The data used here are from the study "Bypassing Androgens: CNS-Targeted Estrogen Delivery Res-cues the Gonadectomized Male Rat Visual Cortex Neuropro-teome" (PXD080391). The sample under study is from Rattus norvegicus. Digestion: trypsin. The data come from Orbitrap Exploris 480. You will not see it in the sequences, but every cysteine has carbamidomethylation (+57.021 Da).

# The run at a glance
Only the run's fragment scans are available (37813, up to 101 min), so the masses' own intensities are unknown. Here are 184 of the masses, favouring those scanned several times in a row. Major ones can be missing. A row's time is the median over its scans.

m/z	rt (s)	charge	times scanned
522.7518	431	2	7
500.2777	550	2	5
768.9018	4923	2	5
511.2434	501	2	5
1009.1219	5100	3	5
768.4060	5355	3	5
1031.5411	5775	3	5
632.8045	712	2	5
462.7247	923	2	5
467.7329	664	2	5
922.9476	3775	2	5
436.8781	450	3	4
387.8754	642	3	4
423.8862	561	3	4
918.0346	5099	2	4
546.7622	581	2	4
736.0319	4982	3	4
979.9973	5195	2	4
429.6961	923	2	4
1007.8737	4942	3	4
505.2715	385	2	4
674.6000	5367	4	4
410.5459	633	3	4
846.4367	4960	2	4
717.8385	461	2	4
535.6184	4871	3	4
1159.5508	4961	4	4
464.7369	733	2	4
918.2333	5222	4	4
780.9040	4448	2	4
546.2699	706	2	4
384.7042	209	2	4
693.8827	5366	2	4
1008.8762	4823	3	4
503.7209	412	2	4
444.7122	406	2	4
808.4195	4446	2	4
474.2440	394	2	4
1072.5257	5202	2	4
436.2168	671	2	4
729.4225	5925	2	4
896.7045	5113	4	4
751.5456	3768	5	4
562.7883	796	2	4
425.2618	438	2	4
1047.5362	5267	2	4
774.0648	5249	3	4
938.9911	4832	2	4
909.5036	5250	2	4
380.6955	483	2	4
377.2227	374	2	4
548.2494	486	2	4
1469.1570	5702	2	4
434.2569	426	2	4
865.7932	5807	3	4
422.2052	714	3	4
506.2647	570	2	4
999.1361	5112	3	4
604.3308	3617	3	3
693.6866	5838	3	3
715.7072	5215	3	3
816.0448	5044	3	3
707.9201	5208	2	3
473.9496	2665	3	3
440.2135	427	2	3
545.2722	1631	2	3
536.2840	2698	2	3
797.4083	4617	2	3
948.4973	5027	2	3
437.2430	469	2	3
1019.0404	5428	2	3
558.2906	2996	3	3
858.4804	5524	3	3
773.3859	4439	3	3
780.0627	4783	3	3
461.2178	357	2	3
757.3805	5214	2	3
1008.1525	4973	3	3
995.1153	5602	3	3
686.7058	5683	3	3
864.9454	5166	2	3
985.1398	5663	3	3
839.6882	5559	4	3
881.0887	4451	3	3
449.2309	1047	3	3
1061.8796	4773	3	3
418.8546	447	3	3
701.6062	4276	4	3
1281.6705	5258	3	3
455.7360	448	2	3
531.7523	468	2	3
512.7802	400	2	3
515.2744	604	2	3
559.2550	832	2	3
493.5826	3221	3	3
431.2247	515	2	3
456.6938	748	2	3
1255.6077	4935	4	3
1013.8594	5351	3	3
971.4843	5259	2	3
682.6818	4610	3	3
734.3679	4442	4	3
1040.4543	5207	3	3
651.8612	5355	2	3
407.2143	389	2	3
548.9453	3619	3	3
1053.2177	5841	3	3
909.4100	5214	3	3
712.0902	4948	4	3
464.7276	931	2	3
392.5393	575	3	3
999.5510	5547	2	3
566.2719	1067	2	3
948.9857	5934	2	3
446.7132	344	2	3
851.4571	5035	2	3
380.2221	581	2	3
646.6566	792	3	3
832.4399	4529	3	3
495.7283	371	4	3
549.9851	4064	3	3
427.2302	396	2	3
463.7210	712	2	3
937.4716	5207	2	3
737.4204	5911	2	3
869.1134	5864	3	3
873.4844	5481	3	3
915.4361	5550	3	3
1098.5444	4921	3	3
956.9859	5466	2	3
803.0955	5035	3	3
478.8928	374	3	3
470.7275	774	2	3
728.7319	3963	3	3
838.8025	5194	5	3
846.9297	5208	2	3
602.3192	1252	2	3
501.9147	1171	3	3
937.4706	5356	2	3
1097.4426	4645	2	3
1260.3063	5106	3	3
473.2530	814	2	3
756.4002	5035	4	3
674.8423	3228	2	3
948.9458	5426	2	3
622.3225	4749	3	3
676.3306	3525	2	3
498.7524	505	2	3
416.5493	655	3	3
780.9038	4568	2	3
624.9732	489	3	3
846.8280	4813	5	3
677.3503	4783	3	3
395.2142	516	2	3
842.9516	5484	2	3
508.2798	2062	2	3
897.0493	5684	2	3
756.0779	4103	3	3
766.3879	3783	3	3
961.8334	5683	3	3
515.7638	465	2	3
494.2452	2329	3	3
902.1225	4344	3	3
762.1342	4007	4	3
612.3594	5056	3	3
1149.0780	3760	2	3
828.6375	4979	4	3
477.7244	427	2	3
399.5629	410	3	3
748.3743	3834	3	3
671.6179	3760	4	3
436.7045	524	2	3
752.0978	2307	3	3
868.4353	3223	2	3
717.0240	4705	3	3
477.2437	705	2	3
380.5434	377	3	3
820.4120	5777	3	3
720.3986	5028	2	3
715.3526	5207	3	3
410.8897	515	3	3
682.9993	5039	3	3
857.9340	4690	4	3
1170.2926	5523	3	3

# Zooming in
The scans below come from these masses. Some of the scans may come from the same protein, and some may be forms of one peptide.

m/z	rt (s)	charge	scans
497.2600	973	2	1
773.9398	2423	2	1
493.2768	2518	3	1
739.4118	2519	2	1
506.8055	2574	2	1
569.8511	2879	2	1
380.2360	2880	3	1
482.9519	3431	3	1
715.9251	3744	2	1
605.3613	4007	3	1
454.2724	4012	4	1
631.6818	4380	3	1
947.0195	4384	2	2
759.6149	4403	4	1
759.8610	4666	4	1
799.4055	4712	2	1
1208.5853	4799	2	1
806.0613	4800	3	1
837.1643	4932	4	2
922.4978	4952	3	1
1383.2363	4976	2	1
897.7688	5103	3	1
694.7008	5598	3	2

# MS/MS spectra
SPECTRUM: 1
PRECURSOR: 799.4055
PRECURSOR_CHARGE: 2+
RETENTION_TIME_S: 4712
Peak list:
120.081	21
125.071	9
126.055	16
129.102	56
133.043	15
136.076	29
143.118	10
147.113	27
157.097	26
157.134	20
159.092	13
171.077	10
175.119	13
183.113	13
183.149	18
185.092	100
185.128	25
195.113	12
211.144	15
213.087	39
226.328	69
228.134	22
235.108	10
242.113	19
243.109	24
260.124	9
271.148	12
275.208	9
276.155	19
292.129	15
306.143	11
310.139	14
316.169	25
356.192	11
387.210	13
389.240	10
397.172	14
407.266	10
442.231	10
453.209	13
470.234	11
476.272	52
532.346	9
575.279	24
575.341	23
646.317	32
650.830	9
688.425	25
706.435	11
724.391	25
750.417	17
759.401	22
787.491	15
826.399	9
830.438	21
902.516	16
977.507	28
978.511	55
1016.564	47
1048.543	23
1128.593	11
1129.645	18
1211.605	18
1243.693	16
Assigned peaks: y1 (147.113), y2 (276.155), y5 (575.279), y6 (646.317), y7 (759.401), y8 (830.438), y9 (977.507), y10 (1048.543), y11 (1211.605), b2 (185.128), b3 (316.169), b4 (387.210), y1-H2O (129.102), a2 (157.134), int(AGN) (243.109), int(AYA) (306.143), imm(F) (120.081), imm(Y) (136.076)
Interpretation: ALMAYAFALAGNQEK
Conf.: high
From: Alpha-1-inhibitor 3 (A1i3, P14046)
Likely co-fragmented peptide: LNQNLNDVLVSLEK [z=2] - b2 (228.134), b3 (356.192), y3 (389.240), b4 (470.234), y4 (476.272), y5 (575.341), y6 (688.425), y7 (787.491), y8 (902.516), y9 (1016.564), y10 (1129.645), y11 (1243.693)

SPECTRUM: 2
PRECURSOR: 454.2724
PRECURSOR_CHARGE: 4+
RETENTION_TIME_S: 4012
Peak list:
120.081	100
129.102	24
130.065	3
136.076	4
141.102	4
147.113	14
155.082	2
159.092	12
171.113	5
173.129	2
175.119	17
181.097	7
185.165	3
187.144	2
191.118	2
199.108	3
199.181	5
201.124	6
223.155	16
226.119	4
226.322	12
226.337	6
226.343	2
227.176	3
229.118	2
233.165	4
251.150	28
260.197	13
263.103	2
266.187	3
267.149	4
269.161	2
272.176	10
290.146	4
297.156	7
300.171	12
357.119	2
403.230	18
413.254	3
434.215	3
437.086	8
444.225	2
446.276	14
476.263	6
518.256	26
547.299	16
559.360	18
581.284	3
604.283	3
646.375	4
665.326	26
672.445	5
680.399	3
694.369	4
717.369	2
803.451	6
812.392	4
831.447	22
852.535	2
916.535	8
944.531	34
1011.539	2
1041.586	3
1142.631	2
Assigned peaks: y1 (147.113), y2 (260.197), y3 (446.276), y4 (559.360), y5 (672.445), b7 (831.447), b8 (944.531), b9 (1041.586), b10 (1142.631), y1-H2O (129.102), y7-H2O (852.535), a7 (803.451), a8 (916.535), int(ILW) (413.254), imm(W) (159.092)
Interpretation: VKHDHTLIPTILWLK
Conf.: high
From: Neuronal cell adhesion molecule (Nrcam, P97686)
Likely co-fragmented peptide: HIPGAAFFDIDR [z=3] - y1 (175.119), b2 (251.150), y2 (290.146), y3 (403.230), b5 (476.263), y4 (518.256), b6 (547.299), y5 (665.326), b7 (694.369), y6 (812.392)

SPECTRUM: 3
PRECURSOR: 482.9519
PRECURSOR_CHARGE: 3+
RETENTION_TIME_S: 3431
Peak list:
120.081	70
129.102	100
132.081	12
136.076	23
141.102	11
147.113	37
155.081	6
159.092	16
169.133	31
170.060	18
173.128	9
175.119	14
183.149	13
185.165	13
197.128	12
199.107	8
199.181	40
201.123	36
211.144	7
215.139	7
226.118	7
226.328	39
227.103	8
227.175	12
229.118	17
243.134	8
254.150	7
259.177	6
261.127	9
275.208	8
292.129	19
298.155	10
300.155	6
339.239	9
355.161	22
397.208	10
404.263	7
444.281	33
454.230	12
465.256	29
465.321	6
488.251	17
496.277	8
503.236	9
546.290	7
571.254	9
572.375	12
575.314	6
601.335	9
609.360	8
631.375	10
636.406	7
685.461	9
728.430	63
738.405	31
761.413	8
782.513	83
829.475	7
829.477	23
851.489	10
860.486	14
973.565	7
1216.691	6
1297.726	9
Assigned peaks: y1 (147.113), y4 (444.281), y5 (572.375), y6 (685.461), y7 (782.513), b2 (261.127), b11 2+ (601.335), y1-H2O (129.102), b2-CH4SO (197.128), b5-CH4SO (488.251), int(SGF) (292.129), int(PLK) (339.239), int(PLKPTV) (636.406), imm(F) (120.081)
Interpretation: M(ox)LSGFIPLKPTVK
Conf.: high
From: Alpha-1-inhibitor 3 (A1i3, P14046) (or a close relative)
Likely co-fragmented peptide: LLEIVSYK [z=2] - b2 (227.175), y3 (397.208), y4 (496.277), y5 (609.360), y6 (738.405), y7 (851.489)

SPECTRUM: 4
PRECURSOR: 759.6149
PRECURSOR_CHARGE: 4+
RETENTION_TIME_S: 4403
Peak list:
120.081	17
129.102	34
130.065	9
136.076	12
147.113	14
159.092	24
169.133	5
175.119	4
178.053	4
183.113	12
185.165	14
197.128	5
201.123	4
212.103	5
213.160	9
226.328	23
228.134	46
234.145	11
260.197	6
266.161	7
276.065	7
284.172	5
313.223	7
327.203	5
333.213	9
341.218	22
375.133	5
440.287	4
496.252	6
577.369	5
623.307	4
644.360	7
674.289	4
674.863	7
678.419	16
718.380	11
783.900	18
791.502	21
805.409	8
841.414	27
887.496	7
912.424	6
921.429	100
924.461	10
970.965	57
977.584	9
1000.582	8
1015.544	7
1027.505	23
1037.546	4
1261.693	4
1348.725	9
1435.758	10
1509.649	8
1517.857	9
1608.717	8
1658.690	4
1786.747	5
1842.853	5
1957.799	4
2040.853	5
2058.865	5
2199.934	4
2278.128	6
Assigned peaks: y1 (147.113), y2 (260.197), y5 (577.369), y6 (678.419), y7 (791.502), y8 (977.584), b2 (266.161), b16 (1658.690), b17 (1786.747), b19 (1957.799), b20 (2058.865), y1-H2O (129.102), b20-H2O (2040.853), imm(F) (120.081), imm(Y) (136.076), imm(W) (159.092)
Interpretation: HKDGSYSAFGDHNGQGQGNTWLTAFVLK
Conf.: fairly high
From: Alpha-1-inhibitor 3 (A1i3, P14046) (or a close relative)

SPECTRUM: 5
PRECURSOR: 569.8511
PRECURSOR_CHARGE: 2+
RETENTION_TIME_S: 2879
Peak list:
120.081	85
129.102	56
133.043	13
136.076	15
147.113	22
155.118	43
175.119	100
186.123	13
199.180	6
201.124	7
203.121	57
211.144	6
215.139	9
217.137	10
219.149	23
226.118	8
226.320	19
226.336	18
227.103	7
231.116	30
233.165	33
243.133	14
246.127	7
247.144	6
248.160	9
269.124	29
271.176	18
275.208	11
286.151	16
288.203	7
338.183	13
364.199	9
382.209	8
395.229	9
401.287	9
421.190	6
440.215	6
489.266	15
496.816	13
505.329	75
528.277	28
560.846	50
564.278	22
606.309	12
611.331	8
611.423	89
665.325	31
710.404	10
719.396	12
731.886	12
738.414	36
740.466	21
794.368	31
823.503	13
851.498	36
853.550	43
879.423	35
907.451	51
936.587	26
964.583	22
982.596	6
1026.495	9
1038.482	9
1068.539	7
Assigned peaks: y1 (175.119), y2 (288.203), y3 (401.287), y5 (611.423), y6 (740.466), y7 (853.550), y8 2+ (505.329), b2 (286.151), b4 (528.277), b6 (738.414), b7 (851.498), b8 (964.583), y2-NH3 (271.176), y8-NH3 2+ (496.816), b2-NH3 (269.124), b3-NH3 (382.209), a7 (823.503), a8 (936.587), precursor-H2O 2+ (560.846), int(PI) (211.144), int(LE-CO) (215.139), int(EP) (227.103), int(LE) (243.133)
Interpretation: ERLEPIILR
Conf.: high
From: Neuronal cell adhesion molecule (Nrcam, P97686)

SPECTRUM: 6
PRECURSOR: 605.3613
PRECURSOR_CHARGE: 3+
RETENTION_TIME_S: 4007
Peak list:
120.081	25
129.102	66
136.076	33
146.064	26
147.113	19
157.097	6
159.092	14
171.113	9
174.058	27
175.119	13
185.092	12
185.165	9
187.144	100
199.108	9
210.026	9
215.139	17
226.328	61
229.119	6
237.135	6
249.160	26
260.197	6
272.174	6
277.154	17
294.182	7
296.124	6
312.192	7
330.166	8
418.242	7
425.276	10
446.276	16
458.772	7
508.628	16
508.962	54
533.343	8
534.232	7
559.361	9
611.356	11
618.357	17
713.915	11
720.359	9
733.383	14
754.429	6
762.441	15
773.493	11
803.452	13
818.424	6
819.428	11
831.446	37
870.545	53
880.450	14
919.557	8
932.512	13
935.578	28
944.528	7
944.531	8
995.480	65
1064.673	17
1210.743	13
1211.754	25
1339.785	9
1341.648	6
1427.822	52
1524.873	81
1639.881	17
The same neutral mass as scan 2, in a different charge state and at about the same time. Recurring here: that scan's b7, b8, y1, y2, y3 and y4.
Assigned peaks: y1 (147.113), y2 (260.197), y3 (446.276), y4 (559.361), y6 (773.493), y7 (870.545), b7 (831.446), b8 (944.531), y1-H2O (129.102), a7 (803.452), imm(W) (159.092)
Interpretation: VKHDHTLIPTILWLK
Conf.: fairly high
From: Neuronal cell adhesion molecule (Nrcam, P97686)
Likely co-fragmented peptide: TIDFDSLSVGR [z=2] - y1 (175.119), b2 (215.139), b3 (330.166), y4 (418.242), y6 (618.357), y7 (733.383), y8 (880.450), y9 (995.480)

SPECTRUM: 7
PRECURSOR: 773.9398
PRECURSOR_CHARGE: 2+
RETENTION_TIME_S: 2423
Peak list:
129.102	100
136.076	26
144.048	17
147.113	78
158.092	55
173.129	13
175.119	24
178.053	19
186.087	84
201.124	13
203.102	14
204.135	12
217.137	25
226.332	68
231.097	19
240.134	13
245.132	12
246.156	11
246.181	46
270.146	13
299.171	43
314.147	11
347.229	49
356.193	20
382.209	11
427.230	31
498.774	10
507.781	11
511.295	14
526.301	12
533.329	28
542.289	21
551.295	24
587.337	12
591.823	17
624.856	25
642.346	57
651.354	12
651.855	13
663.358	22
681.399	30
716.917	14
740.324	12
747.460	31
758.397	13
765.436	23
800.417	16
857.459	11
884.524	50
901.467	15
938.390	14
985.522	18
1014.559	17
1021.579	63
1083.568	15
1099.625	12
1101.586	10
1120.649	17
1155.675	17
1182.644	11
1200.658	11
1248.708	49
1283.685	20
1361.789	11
Assigned peaks: y1 (147.113), y2 (246.181), y3 (347.229), y5 (533.329), y7 (747.460), y8 (884.524), y9 (1021.579), y9 2+ (511.295), y10 (1120.649), y12 (1248.708), y12 2+ (624.856), y13 (1361.789), y13 2+ (681.399), y14 2+ (716.917), b2 (186.087), b3 (299.171), b4 (356.193), b5 (427.230), b6 (526.301), b7 (663.358), b8 (800.417), b9 (901.467), b10 2+ (507.781), b11 (1101.586), b11 2+ (551.295), b12 (1200.658), b13 2+ (651.354), y1-H2O (129.102), y11-H2O 2+ (587.337), b10-H2O 2+ (498.774), b11-H2O (1083.568), b11-H2O 2+ (542.289), b12-H2O (1182.644), b12-H2O 2+ (591.823), b13-H2O (1283.685), b13-H2O 2+ (642.346), a2 (158.092), int(IS-CO) (173.129), int(IS) (201.124), b13 2+ 13C (651.855)
Interpretation: NALGAVHHTISVTVK
Conf.: high
From: Neuronal cell adhesion molecule (Nrcam, P97686)

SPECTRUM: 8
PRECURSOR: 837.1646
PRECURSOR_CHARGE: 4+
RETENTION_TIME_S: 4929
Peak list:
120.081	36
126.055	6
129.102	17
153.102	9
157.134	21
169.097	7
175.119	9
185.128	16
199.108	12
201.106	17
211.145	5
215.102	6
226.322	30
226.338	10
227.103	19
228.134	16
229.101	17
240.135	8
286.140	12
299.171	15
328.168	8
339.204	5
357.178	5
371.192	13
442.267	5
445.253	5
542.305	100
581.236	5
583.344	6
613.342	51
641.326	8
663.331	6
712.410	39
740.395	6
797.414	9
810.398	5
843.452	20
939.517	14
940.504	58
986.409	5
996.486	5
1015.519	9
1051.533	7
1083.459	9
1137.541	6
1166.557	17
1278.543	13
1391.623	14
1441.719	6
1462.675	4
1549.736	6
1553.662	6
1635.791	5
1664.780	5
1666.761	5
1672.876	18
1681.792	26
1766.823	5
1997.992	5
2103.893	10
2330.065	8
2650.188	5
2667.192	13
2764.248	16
Assigned peaks: y1 (175.119), y4 (445.253), y5 (542.305), y6 (613.342), y7 (712.410), y8 (843.452), y9 (940.504), y14 (1441.719), y16 (1635.791), y17 (1766.823), b2 (228.134), b3 (299.171), b6 (641.326), b7 (740.395), b8 (797.414), b10 (1015.519), b20 2+ (996.486), int(AP) (169.097), int(PE-CO) (199.108), int(PM-CO) (201.106), int(LP) (211.145), int(DV) (215.102), int(PE) (227.103), int(PM) (229.101), int(PAA) (240.135), int(PMV) (328.168), int(PAAV) (339.204), imm(F) (120.081)
Interpretation: VQALNDVGFAPEPAAVMGHSGEDLPMVAPGNVR
Conf.: high
From: Neuronal cell adhesion molecule (Nrcam, P97686)
Likely co-fragmented peptide: AIVDALPPPCESACALPMDVDKWFHHQKN [z=4] - b2 (185.128), b6 (583.344), y5 (663.331), y6 (810.398), y13 (1681.792), y22 (2667.192), y23 (2764.248)

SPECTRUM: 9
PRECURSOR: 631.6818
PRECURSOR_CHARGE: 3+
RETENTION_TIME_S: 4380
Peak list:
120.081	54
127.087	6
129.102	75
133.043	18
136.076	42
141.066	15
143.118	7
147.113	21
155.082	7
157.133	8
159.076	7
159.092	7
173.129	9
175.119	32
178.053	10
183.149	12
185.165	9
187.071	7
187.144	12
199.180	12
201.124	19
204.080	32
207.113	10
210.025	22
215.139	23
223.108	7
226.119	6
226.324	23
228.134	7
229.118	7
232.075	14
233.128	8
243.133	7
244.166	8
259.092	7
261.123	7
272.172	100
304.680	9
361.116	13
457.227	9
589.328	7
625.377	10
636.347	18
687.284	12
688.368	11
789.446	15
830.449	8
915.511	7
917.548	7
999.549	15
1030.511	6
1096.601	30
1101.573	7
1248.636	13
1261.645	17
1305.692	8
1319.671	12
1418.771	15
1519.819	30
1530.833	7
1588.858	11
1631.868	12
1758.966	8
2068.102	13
Assigned peaks: y1 (147.113), y2 (244.166), y6 (688.368), y9 (999.549), y10 (1096.601), b4 (457.227), y1-H2O (129.102), b15-H2O (1631.868), a2 (199.180)
Interpretation: LLDDLVQPPTITQQSPK
Conf.: fairly high
From: Neuronal cell adhesion molecule (Nrcam, P97686)
Likely co-fragmented peptide: CAELEEELKTVTNNLK [z=3] - b2 (232.075), b3 (361.116), y5 (589.328), y7 (789.446), y8 (917.548), y13 (1530.833)

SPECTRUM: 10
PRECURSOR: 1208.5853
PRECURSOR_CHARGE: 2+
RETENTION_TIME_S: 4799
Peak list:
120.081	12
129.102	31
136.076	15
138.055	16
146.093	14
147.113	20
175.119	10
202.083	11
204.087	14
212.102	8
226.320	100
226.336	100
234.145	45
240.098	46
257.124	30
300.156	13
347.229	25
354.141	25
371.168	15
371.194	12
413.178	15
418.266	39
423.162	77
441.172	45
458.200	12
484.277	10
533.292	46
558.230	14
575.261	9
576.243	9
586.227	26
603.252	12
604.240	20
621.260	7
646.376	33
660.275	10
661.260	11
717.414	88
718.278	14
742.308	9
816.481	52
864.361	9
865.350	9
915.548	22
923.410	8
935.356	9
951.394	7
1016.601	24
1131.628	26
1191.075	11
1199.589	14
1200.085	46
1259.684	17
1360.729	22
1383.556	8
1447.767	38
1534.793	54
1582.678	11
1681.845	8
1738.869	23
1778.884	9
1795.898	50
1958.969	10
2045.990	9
Assigned peaks: y1 (147.113), y2 (234.145), y3 (347.229), y4 (418.266), y5 (533.292), y6 (646.376), y7 (717.414), y8 (816.481), y9 (915.548), y10 (1016.601), y11 (1131.628), y12 (1259.684), y13 (1360.729), y14 (1447.767), y15 (1534.793), y18 (1795.898), y19 (1958.969), y20 (2045.990), b2 (257.124), b3 (371.168), b4 (458.200), b5 (621.260), y1-H2O (129.102), y18-NH3 (1778.884), b2-NH3 (240.098), b3-NH3 (354.141), b4-NH3 (441.172), b5-H2O (603.252), b5-NH3 (604.240), b6-H2O (660.275), b6-NH3 (661.260), b7-NH3 (718.278), b8-H2O (864.361), b8-NH3 (865.350), b9-H2O (951.394), b13-NH3 (1383.556), b15-H2O (1582.678), precursor-H2O 2+ (1199.589), int(NS) (202.083), int(ALD) (300.156), int(ALDA) (371.194), imm(F) (120.081), imm(Y) (136.076)
Interpretation: QQNSYGGFSSTQDTVVALDALSK
Conf.: high
From: Alpha-1-inhibitor 3 (A1i3, P14046)

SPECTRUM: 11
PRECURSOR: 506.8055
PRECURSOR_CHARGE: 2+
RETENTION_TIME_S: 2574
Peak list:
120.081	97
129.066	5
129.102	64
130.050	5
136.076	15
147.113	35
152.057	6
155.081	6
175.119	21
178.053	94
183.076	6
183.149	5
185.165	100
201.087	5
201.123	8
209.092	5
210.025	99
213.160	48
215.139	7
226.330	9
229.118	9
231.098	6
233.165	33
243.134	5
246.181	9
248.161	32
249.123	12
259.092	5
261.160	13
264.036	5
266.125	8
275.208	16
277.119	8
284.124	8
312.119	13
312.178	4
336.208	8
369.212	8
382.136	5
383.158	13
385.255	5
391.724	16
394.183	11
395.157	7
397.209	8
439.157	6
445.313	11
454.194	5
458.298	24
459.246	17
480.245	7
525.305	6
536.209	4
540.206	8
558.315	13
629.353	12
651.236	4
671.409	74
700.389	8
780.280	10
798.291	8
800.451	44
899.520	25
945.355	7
Assigned peaks: y1 (147.113), y2 (275.208), y4 (445.313), y6 (671.409), y6 2+ (336.208), y7 (800.451), y8 (899.520), b2 (213.160), y1-H2O (129.102), y7-H2O 2+ (391.724), a2 (185.165), int(PEG) (284.124), int(PEGI) (397.209), int(PEGIK) (525.305)
Interpretation: IVEPEGIKK
Conf.: high
From: Alpha-1-inhibitor 3 (A1i3, P14046) (or a close relative)

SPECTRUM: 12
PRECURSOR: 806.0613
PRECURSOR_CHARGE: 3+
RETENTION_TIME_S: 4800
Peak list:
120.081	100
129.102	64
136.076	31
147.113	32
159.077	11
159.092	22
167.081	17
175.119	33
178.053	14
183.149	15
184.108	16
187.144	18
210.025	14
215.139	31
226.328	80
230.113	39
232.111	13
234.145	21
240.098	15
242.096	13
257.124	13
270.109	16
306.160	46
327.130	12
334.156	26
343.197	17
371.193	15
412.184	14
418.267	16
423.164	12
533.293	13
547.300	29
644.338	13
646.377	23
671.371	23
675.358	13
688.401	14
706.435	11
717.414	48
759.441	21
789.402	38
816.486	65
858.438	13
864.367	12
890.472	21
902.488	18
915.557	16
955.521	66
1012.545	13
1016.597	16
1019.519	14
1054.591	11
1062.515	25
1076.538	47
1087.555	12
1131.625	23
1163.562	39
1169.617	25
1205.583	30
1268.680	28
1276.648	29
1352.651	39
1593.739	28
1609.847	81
The same neutral mass as scan 10, at another charge and at about the same time. Shared peaks include that scan's y4, y5, y6, y7, y8, y9, y10 and y11.
Assigned peaks: y1 (147.113), y2 (234.145), y4 (418.267), y5 (533.293), y6 (646.377), y7 (717.414), y8 (816.486), y9 (915.557), y10 (1016.597), y11 (1131.625), b2 (257.124), y1-H2O (129.102), b2-NH3 (240.098), b8-H2O (864.367), int(ALDA) (371.193), imm(F) (120.081), imm(Y) (136.076)
Interpretation: QQNSYGGFSSTQDTVVALDALSK
Conf.: high
From: Alpha-1-inhibitor 3 (A1i3, P14046)
Likely co-fragmented peptide: WFLTCINQPQFR [z=2] - y1 (175.119), b2 (334.156), y4 (547.300), y5 (675.358), y6 (789.402), y7 (902.488), y8 (1062.515), y9 (1163.562), y10 (1276.648)

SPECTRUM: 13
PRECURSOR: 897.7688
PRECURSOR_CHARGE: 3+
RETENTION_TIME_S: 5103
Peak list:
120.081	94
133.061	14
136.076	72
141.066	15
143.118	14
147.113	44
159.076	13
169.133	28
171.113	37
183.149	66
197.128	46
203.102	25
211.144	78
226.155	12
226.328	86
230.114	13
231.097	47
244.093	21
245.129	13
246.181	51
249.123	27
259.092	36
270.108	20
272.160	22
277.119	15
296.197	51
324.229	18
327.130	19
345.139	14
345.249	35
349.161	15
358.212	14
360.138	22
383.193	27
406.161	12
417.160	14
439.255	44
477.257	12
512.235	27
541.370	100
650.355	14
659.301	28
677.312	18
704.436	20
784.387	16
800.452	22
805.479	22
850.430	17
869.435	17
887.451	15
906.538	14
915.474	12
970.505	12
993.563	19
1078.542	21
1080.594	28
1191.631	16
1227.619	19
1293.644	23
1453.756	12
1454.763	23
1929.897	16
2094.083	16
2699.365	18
Assigned peaks: nothing assigned
Interpretation: unidentified
Several fragments fit a peptide of similar m/z: LGTEEFPLIDQTFYPNHKEMLSSTTYPVVVK [z=4] - y1 (147.113), b2 (171.113), y2 (246.181), b3 (272.160), y3 (345.249), y5 (541.370), b6 (677.312), y6 (704.436), y7 (805.479), b8 (887.451), y9 (993.563), y10 (1080.594), y13 (1453.756)

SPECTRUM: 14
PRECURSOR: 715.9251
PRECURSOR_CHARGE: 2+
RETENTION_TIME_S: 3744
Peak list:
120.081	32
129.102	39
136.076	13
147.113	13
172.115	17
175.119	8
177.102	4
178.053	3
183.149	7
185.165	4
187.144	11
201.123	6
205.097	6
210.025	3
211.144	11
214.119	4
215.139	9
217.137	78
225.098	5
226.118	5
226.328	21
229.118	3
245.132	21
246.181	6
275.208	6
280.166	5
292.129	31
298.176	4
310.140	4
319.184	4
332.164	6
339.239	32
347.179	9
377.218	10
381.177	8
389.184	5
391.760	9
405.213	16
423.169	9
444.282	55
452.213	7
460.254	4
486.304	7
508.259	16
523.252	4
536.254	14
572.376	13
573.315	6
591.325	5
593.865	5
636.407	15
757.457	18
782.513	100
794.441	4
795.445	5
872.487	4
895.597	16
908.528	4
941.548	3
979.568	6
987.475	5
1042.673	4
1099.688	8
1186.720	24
Compared with scan 3, this peptide measures about 16.00 Da lighter. The peaks in common include scan 3's y1, y4, y5 and y7. Shifted by that mass: scan 3's b2 to 245.132.
Assigned peaks: y1 (147.113), y2 (246.181), y4 (444.282), y5 (572.376), y7 (782.513), y7 2+ (391.760), y8 (895.597), y9 (1042.673), y10 (1099.688), y11 (1186.720), y11 2+ (593.865), b2 (245.132), b3 (332.164), b4 (389.184), b5 (536.254), y1-H2O (129.102), a2 (217.137), a5 (508.259), int(GF-CO) (177.102), int(IP-CO) (183.149), int(LS) (201.123), int(GF) (205.097), int(IP) (211.144), int(PTV-H2O) (280.166), int(SGF) (292.129), int(PTV) (298.176), int(PLK) (339.239), int(LSGF) (405.213), int(PLKPTV) (636.407), imm(F) (120.081)
Interpretation: MLSGFIPLKPTVK
Conf.: high
From: Alpha-1-inhibitor 3 (A1i3, P14046) (or a close relative)

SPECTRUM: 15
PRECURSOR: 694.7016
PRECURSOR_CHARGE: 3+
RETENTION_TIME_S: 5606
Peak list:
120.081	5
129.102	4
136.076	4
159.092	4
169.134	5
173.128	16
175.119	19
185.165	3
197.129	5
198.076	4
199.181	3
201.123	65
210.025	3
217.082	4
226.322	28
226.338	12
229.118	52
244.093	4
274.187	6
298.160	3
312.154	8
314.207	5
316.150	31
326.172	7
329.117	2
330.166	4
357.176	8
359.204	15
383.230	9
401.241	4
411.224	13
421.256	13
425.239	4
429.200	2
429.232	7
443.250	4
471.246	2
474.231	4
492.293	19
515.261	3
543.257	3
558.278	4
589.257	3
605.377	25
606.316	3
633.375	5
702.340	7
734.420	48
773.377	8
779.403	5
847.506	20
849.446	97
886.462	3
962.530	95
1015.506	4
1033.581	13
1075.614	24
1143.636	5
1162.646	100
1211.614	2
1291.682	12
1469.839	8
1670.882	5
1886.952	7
Assigned peaks: y1 (175.119), y3 (359.204), y4 (474.231), y5 (589.257), y6 (702.340), y7 (773.377), y8 (886.462), y9 (1015.506), y11 2+ (606.316), b2 (201.123), a2 (173.128), imm(W) (159.092)
Interpretation: ISWLTNGVPVEIALDDPSR
Conf.: high
From: Neuronal cell adhesion molecule (Nrcam, P97686)

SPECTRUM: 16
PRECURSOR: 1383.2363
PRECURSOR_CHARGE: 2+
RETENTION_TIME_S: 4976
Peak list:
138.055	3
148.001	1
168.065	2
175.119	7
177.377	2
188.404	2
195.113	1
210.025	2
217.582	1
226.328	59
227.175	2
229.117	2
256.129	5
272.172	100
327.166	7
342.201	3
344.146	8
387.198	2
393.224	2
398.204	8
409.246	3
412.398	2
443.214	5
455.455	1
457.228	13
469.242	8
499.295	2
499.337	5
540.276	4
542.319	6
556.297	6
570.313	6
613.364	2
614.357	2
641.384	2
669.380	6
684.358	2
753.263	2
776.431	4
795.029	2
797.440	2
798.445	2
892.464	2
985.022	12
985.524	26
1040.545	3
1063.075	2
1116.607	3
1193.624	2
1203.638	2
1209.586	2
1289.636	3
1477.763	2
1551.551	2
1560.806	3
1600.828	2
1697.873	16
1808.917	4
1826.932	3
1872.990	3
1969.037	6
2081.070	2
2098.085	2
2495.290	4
Compared with scan 9, the neutral mass is about 872.43 Da heavier. The peaks in common include that scan's b4. Moved by the same mass: that scan's y2 to 1116.607 (y9 here), y6 to 1560.806 (y13 here), y10 to 1969.037 (y17 here).
Assigned peaks: y1 (175.119), y2 (272.172), y3 (387.198), y5 (613.364), y6 (776.431), y9 (1116.607), y10 (1203.638), y13 (1560.806), y17 (1969.037), y17 2+ (985.022), b2 (227.175), b3 (342.201), b4 (457.228), b5 (570.313), b6 (669.380), b7 (797.440), y18-NH3 2+ (1040.545), a5 (542.319), a6 (641.384), int(PP) (195.113), int(LD) (229.117), int(LDD) (344.146), int(PPTI) (409.246), int(DDLV) (443.214), y17 2+ 13C (985.524)
Interpretation: LLDDLVQPPTITQQSPKDYIIDPR
Conf.: high
From: Neuronal cell adhesion molecule (Nrcam, P97686)

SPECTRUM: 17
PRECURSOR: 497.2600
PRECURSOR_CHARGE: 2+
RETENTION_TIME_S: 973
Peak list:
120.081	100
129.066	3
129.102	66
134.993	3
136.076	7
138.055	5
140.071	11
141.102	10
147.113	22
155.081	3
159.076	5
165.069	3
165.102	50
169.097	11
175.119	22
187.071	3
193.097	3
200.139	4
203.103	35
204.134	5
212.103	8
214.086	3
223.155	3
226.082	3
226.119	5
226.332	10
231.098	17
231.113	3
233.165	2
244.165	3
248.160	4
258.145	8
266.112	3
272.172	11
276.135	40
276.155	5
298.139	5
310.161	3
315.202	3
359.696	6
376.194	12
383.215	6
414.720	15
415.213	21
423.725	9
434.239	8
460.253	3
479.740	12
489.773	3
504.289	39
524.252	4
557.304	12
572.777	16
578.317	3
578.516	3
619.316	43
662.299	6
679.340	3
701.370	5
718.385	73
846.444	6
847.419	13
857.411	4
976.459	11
Assigned peaks: y1 (175.119), y3 (376.194), y4 (504.289), y5 (619.316), y5 2+ (310.161), y6 (718.385), y6 2+ (359.696), y7 (846.444), y7 2+ (423.725), b2 (276.135), y7-H2O 2+ (414.720), y7-NH3 2+ (415.213), imm(F) (120.081)
Interpretation: FQVDKSNR
Conf.: high
From: Alpha-1-inhibitor 3 (A1i3, P14046) (or a close relative)

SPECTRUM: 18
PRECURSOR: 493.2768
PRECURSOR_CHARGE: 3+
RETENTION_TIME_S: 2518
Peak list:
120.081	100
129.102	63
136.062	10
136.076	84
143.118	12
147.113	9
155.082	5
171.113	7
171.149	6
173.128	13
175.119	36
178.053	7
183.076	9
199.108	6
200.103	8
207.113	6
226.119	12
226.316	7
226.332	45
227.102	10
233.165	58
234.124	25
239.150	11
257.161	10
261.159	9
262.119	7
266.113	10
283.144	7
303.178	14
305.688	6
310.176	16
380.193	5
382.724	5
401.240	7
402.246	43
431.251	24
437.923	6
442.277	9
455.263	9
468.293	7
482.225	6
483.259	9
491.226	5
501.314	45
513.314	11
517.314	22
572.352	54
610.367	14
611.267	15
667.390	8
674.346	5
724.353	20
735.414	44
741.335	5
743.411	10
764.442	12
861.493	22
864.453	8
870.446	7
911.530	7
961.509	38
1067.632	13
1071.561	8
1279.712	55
Assigned peaks: y1 (175.119), y2 (303.178), y3 (402.246), y4 (501.314), y5 (572.352), y6 (735.414), y7 (864.453), y8 (961.509), b2 (261.159), b4 (517.314), b6 (743.411), y9-H2O (1071.561), a2 (233.165), int(AV-CO) (143.118), int(AV) (171.113), int(PE-CO) (199.108), int(QP) (226.119), int(PE) (227.102), int(KQ) (257.161), int(KQPE) (483.259), imm(F) (120.081), imm(Y) (136.076)
Interpretation: FIKQPEYAVVQR
Conf.: high
From: a variant or close relative of Neuronal cell adhesion molecule (Nrcam, P97686)

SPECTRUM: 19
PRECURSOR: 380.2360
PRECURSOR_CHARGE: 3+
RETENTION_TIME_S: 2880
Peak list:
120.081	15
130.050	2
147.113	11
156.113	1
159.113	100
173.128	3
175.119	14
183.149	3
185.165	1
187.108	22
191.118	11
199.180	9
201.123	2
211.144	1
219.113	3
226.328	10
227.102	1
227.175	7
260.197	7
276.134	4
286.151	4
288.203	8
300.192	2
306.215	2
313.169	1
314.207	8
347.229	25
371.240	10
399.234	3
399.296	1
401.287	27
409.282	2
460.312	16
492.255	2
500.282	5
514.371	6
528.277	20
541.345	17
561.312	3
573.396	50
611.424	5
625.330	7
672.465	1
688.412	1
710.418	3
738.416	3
Same neutral mass as scan 5, in a different charge state and at about the same time. Recurring here: that scan's b2, b4, b6, y1, y2, y3 and y5.
Assigned peaks: y1 (175.119), y2 (288.203), y3 (401.287), y4 (514.371), y5 (611.424), y5 2+ (306.215), b2 (286.151), b3 (399.234), b4 (528.277), b5 (625.330), b5 2+ (313.169), b6 (738.416), b3-H2O 2+ (191.118), a3 (371.240), a4 (500.282), a6 (710.418)
Interpretation: ERLEPIILR
Conf.: high
From: Neuronal cell adhesion molecule (Nrcam, P97686)

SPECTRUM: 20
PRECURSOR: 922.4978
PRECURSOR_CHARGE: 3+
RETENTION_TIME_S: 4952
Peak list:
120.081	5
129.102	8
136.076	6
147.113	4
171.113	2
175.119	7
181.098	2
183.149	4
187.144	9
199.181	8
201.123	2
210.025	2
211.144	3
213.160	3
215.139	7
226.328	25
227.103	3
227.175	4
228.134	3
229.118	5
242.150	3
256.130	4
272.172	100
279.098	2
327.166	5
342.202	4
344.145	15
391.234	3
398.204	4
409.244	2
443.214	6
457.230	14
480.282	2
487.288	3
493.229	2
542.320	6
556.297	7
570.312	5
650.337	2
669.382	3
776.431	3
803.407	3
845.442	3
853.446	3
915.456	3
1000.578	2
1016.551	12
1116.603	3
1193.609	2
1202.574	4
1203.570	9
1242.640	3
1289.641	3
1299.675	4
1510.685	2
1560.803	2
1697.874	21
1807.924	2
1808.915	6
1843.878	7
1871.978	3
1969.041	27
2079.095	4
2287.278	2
Same neutral mass as scan 16, in a different charge state and at about the same time. Recurring here: that scan's b5, b6, y1, y2, y6, y9, y13 and y17.
Assigned peaks: y1 (175.119), y2 (272.172), y6 (776.431), y9 (1116.603), y13 (1560.803), y16 (1871.978), y17 (1969.041), b2 (227.175), b3 (342.202), b4 (457.230), b5 (570.312), b6 (669.382), y18-H2O (2079.095), a2 (199.181), a5 (542.320), int(TI-CO) (187.144), int(LD-CO) (201.123), int(LV) (213.160), int(TI) (215.139), int(VQ) (228.134), int(LD) (229.118), int(DY) (279.098), int(LDD) (344.145), int(DDLV) (443.214), imm(Y) (136.076)
Interpretation: LLDDLVQPPTITQQSPKDYIIDPR
Conf.: high
From: Neuronal cell adhesion molecule (Nrcam, P97686)
Likely co-fragmented peptide: LPPTAPGVGPLLLQLGPEPPTPHPGVSK [z=3] - y1 (147.113), b2 (211.144), b4 (409.244), b5 (480.282), y5 (487.288), b11 (1000.578), y10 (1016.551), y12 (1242.640), y13 (1299.675), y23 (2287.278)

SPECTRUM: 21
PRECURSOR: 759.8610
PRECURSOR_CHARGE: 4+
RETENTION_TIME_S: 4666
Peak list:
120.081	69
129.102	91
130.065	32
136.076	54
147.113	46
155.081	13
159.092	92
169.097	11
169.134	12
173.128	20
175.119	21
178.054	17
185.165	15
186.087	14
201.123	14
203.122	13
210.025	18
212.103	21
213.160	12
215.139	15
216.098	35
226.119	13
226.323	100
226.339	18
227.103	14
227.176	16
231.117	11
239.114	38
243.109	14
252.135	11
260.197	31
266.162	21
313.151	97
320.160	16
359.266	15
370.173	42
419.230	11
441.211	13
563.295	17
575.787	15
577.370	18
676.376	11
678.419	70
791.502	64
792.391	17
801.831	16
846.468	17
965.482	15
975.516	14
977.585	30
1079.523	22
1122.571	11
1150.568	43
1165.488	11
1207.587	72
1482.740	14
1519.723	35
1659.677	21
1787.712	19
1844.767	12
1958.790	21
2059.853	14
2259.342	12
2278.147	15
Relative to scan 4, this peptide measures about 0.98 Da heavier. Recurring here: that scan's b2, y1, y2, y5, y6, y7 and y8. Shifted by that mass: scan 4's b16 to 1659.677, b19 to 1958.790, b20 to 2059.853.
Assigned peaks: y1 (147.113), y2 (260.197), y3 (359.266), y5 (577.370), y6 (678.419), y7 (791.502), y8 (977.585), b2 (266.162), b11 (1165.488), b15 2+ (801.831), b16 (1659.677), b18 (1844.767), b19 (1958.790), b20 (2059.853), y1-H2O (129.102), int(GQG) (243.109), int(TAF) (320.160), int(TAFV) (419.230), imm(F) (120.081), imm(Y) (136.076), imm(W) (159.092)
Interpretation: HKDGSYSAFGDHN(deam)GQGQGNTWLTAFVLK
Conf.: fairly high
Not ruled out: HKDGSYSAFGDHNGQ(deam)GQGNTWLTAFVLK, very low
The peaks do not settle the modification site.
From: Alpha-1-inhibitor 3 (A1i3, P14046) (or a close relative)

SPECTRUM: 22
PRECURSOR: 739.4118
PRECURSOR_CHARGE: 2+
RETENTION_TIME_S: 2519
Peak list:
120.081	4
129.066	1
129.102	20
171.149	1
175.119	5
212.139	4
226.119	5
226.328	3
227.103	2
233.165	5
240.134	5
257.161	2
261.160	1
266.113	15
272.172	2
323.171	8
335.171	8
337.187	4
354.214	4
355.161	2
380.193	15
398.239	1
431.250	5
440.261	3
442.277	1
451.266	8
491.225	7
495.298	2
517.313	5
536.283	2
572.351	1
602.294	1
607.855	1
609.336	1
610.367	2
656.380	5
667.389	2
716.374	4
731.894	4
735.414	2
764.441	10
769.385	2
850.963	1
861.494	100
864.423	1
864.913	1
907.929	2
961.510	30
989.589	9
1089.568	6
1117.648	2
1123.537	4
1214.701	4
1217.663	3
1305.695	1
The same neutral mass as scan 18, at another charge and at about the same time. Recurring here: that scan's b2, b4, y1, y5, y6 and y8.
Assigned peaks: y1 (175.119), y5 (572.351), y6 (735.414), y8 (961.510), y9 (1089.568), y10 (1217.663), y10 2+ (609.336), b2 (261.160), b4 (517.313), y9-H2O 2+ (536.283), a2 (233.165), imm(F) (120.081)
Interpretation: FIKQPEYAVVQR
Conf.: high
From: a variant or close relative of Neuronal cell adhesion molecule (Nrcam, P97686)

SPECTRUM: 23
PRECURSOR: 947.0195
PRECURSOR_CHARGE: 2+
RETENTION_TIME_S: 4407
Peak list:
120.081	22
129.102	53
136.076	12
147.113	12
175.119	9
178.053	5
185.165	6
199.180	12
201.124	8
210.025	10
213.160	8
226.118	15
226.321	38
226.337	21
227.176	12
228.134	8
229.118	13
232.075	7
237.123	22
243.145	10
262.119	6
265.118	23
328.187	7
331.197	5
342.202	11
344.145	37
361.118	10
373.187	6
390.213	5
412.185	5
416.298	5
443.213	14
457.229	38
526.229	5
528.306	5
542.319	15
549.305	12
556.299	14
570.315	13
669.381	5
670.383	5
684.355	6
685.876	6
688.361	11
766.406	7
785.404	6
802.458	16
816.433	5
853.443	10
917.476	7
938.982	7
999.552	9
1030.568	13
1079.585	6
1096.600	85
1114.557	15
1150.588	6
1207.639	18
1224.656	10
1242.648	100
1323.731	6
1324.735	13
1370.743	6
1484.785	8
Same neutral mass as scan 9, in a different charge state and at about the same time. The peaks in common include scan 9's b4, y1, y6, y9 and y10.
Assigned peaks: y1 (147.113), y3 (331.197), y6 (688.361), y9 (999.552), y10 (1096.600), y11 (1224.656), y12 (1323.731), b2 (227.176), b3 (342.202), b4 (457.229), b5 (570.315), b6 (669.381), y1-H2O (129.102), y11-NH3 (1207.639), a2 (199.180), a5 (542.319), int(DLV) (328.187), int(LDD) (344.145), int(DDLV) (443.213)
Interpretation: LLDDLVQPPTITQQSPK
Conf.: high
From: Neuronal cell adhesion molecule (Nrcam, P97686)

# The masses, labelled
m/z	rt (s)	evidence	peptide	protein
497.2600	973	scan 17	FQVDKSNR	A1i3 (or a close relative)
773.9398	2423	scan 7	NALGAVHHTISVTVK	Nrcam
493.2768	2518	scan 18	FIKQPEYAVVQR	a variant or close relative of Nrcam
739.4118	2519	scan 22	FIKQPEYAVVQR	a variant or close relative of Nrcam
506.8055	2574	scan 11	IVEPEGIKK	A1i3 (or a close relative)
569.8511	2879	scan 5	ERLEPIILR	Nrcam
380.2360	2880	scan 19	ERLEPIILR	Nrcam
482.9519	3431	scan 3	M(ox)LSGFIPLKPTVK	A1i3 (or a close relative)
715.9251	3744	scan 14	MLSGFIPLKPTVK	A1i3 (or a close relative)
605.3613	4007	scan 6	VKHDHTLIPTILWLK	Nrcam
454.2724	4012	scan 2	VKHDHTLIPTILWLK	Nrcam
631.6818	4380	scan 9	LLDDLVQPPTITQQSPK	Nrcam
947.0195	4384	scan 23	LLDDLVQPPTITQQSPK	Nrcam
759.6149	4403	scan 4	HKDGSYSAFGDHNGQGQGNTWLTAFVLK	A1i3 (or a close relative)
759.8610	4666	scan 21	HKDGSYSAFGDHN(deam)GQGQGNTWLTAFVLK (site uncertain)	A1i3 (or a close relative)
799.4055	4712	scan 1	ALMAYAFALAGNQEK	A1i3
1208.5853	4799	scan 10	QQNSYGGFSSTQDTVVALDALSK	A1i3
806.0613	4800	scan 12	QQNSYGGFSSTQDTVVALDALSK	A1i3
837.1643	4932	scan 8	VQALNDVGFAPEPAAVMGHSGEDLPMVAPGNVR	Nrcam
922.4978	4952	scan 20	LLDDLVQPPTITQQSPKDYIIDPR	Nrcam
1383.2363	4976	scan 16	LLDDLVQPPTITQQSPKDYIIDPR	Nrcam
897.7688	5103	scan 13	no label	-
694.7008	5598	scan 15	ISWLTNGVPVEIALDDPSR	Nrcam

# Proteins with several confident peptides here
- Scans 1, 3, 4, 10, 11, 12, 14, 17 and 21: 6 peptides of Alpha-1-inhibitor 3 (A1i3, P14046). These scans cover residues 907-915, 1023-1050, 1151-1165, 1244-1266, 1293-1300 and 1388-1400 of its 1477 residues. 4 of the peptides could also come from a close relative.
- Scans 2, 5, 6, 7, 8, 9, 15, 16, 18, 19, 20, 22 and 23: 8 peptides of Neuronal cell adhesion molecule (Nrcam, P97686) or of its close relatives.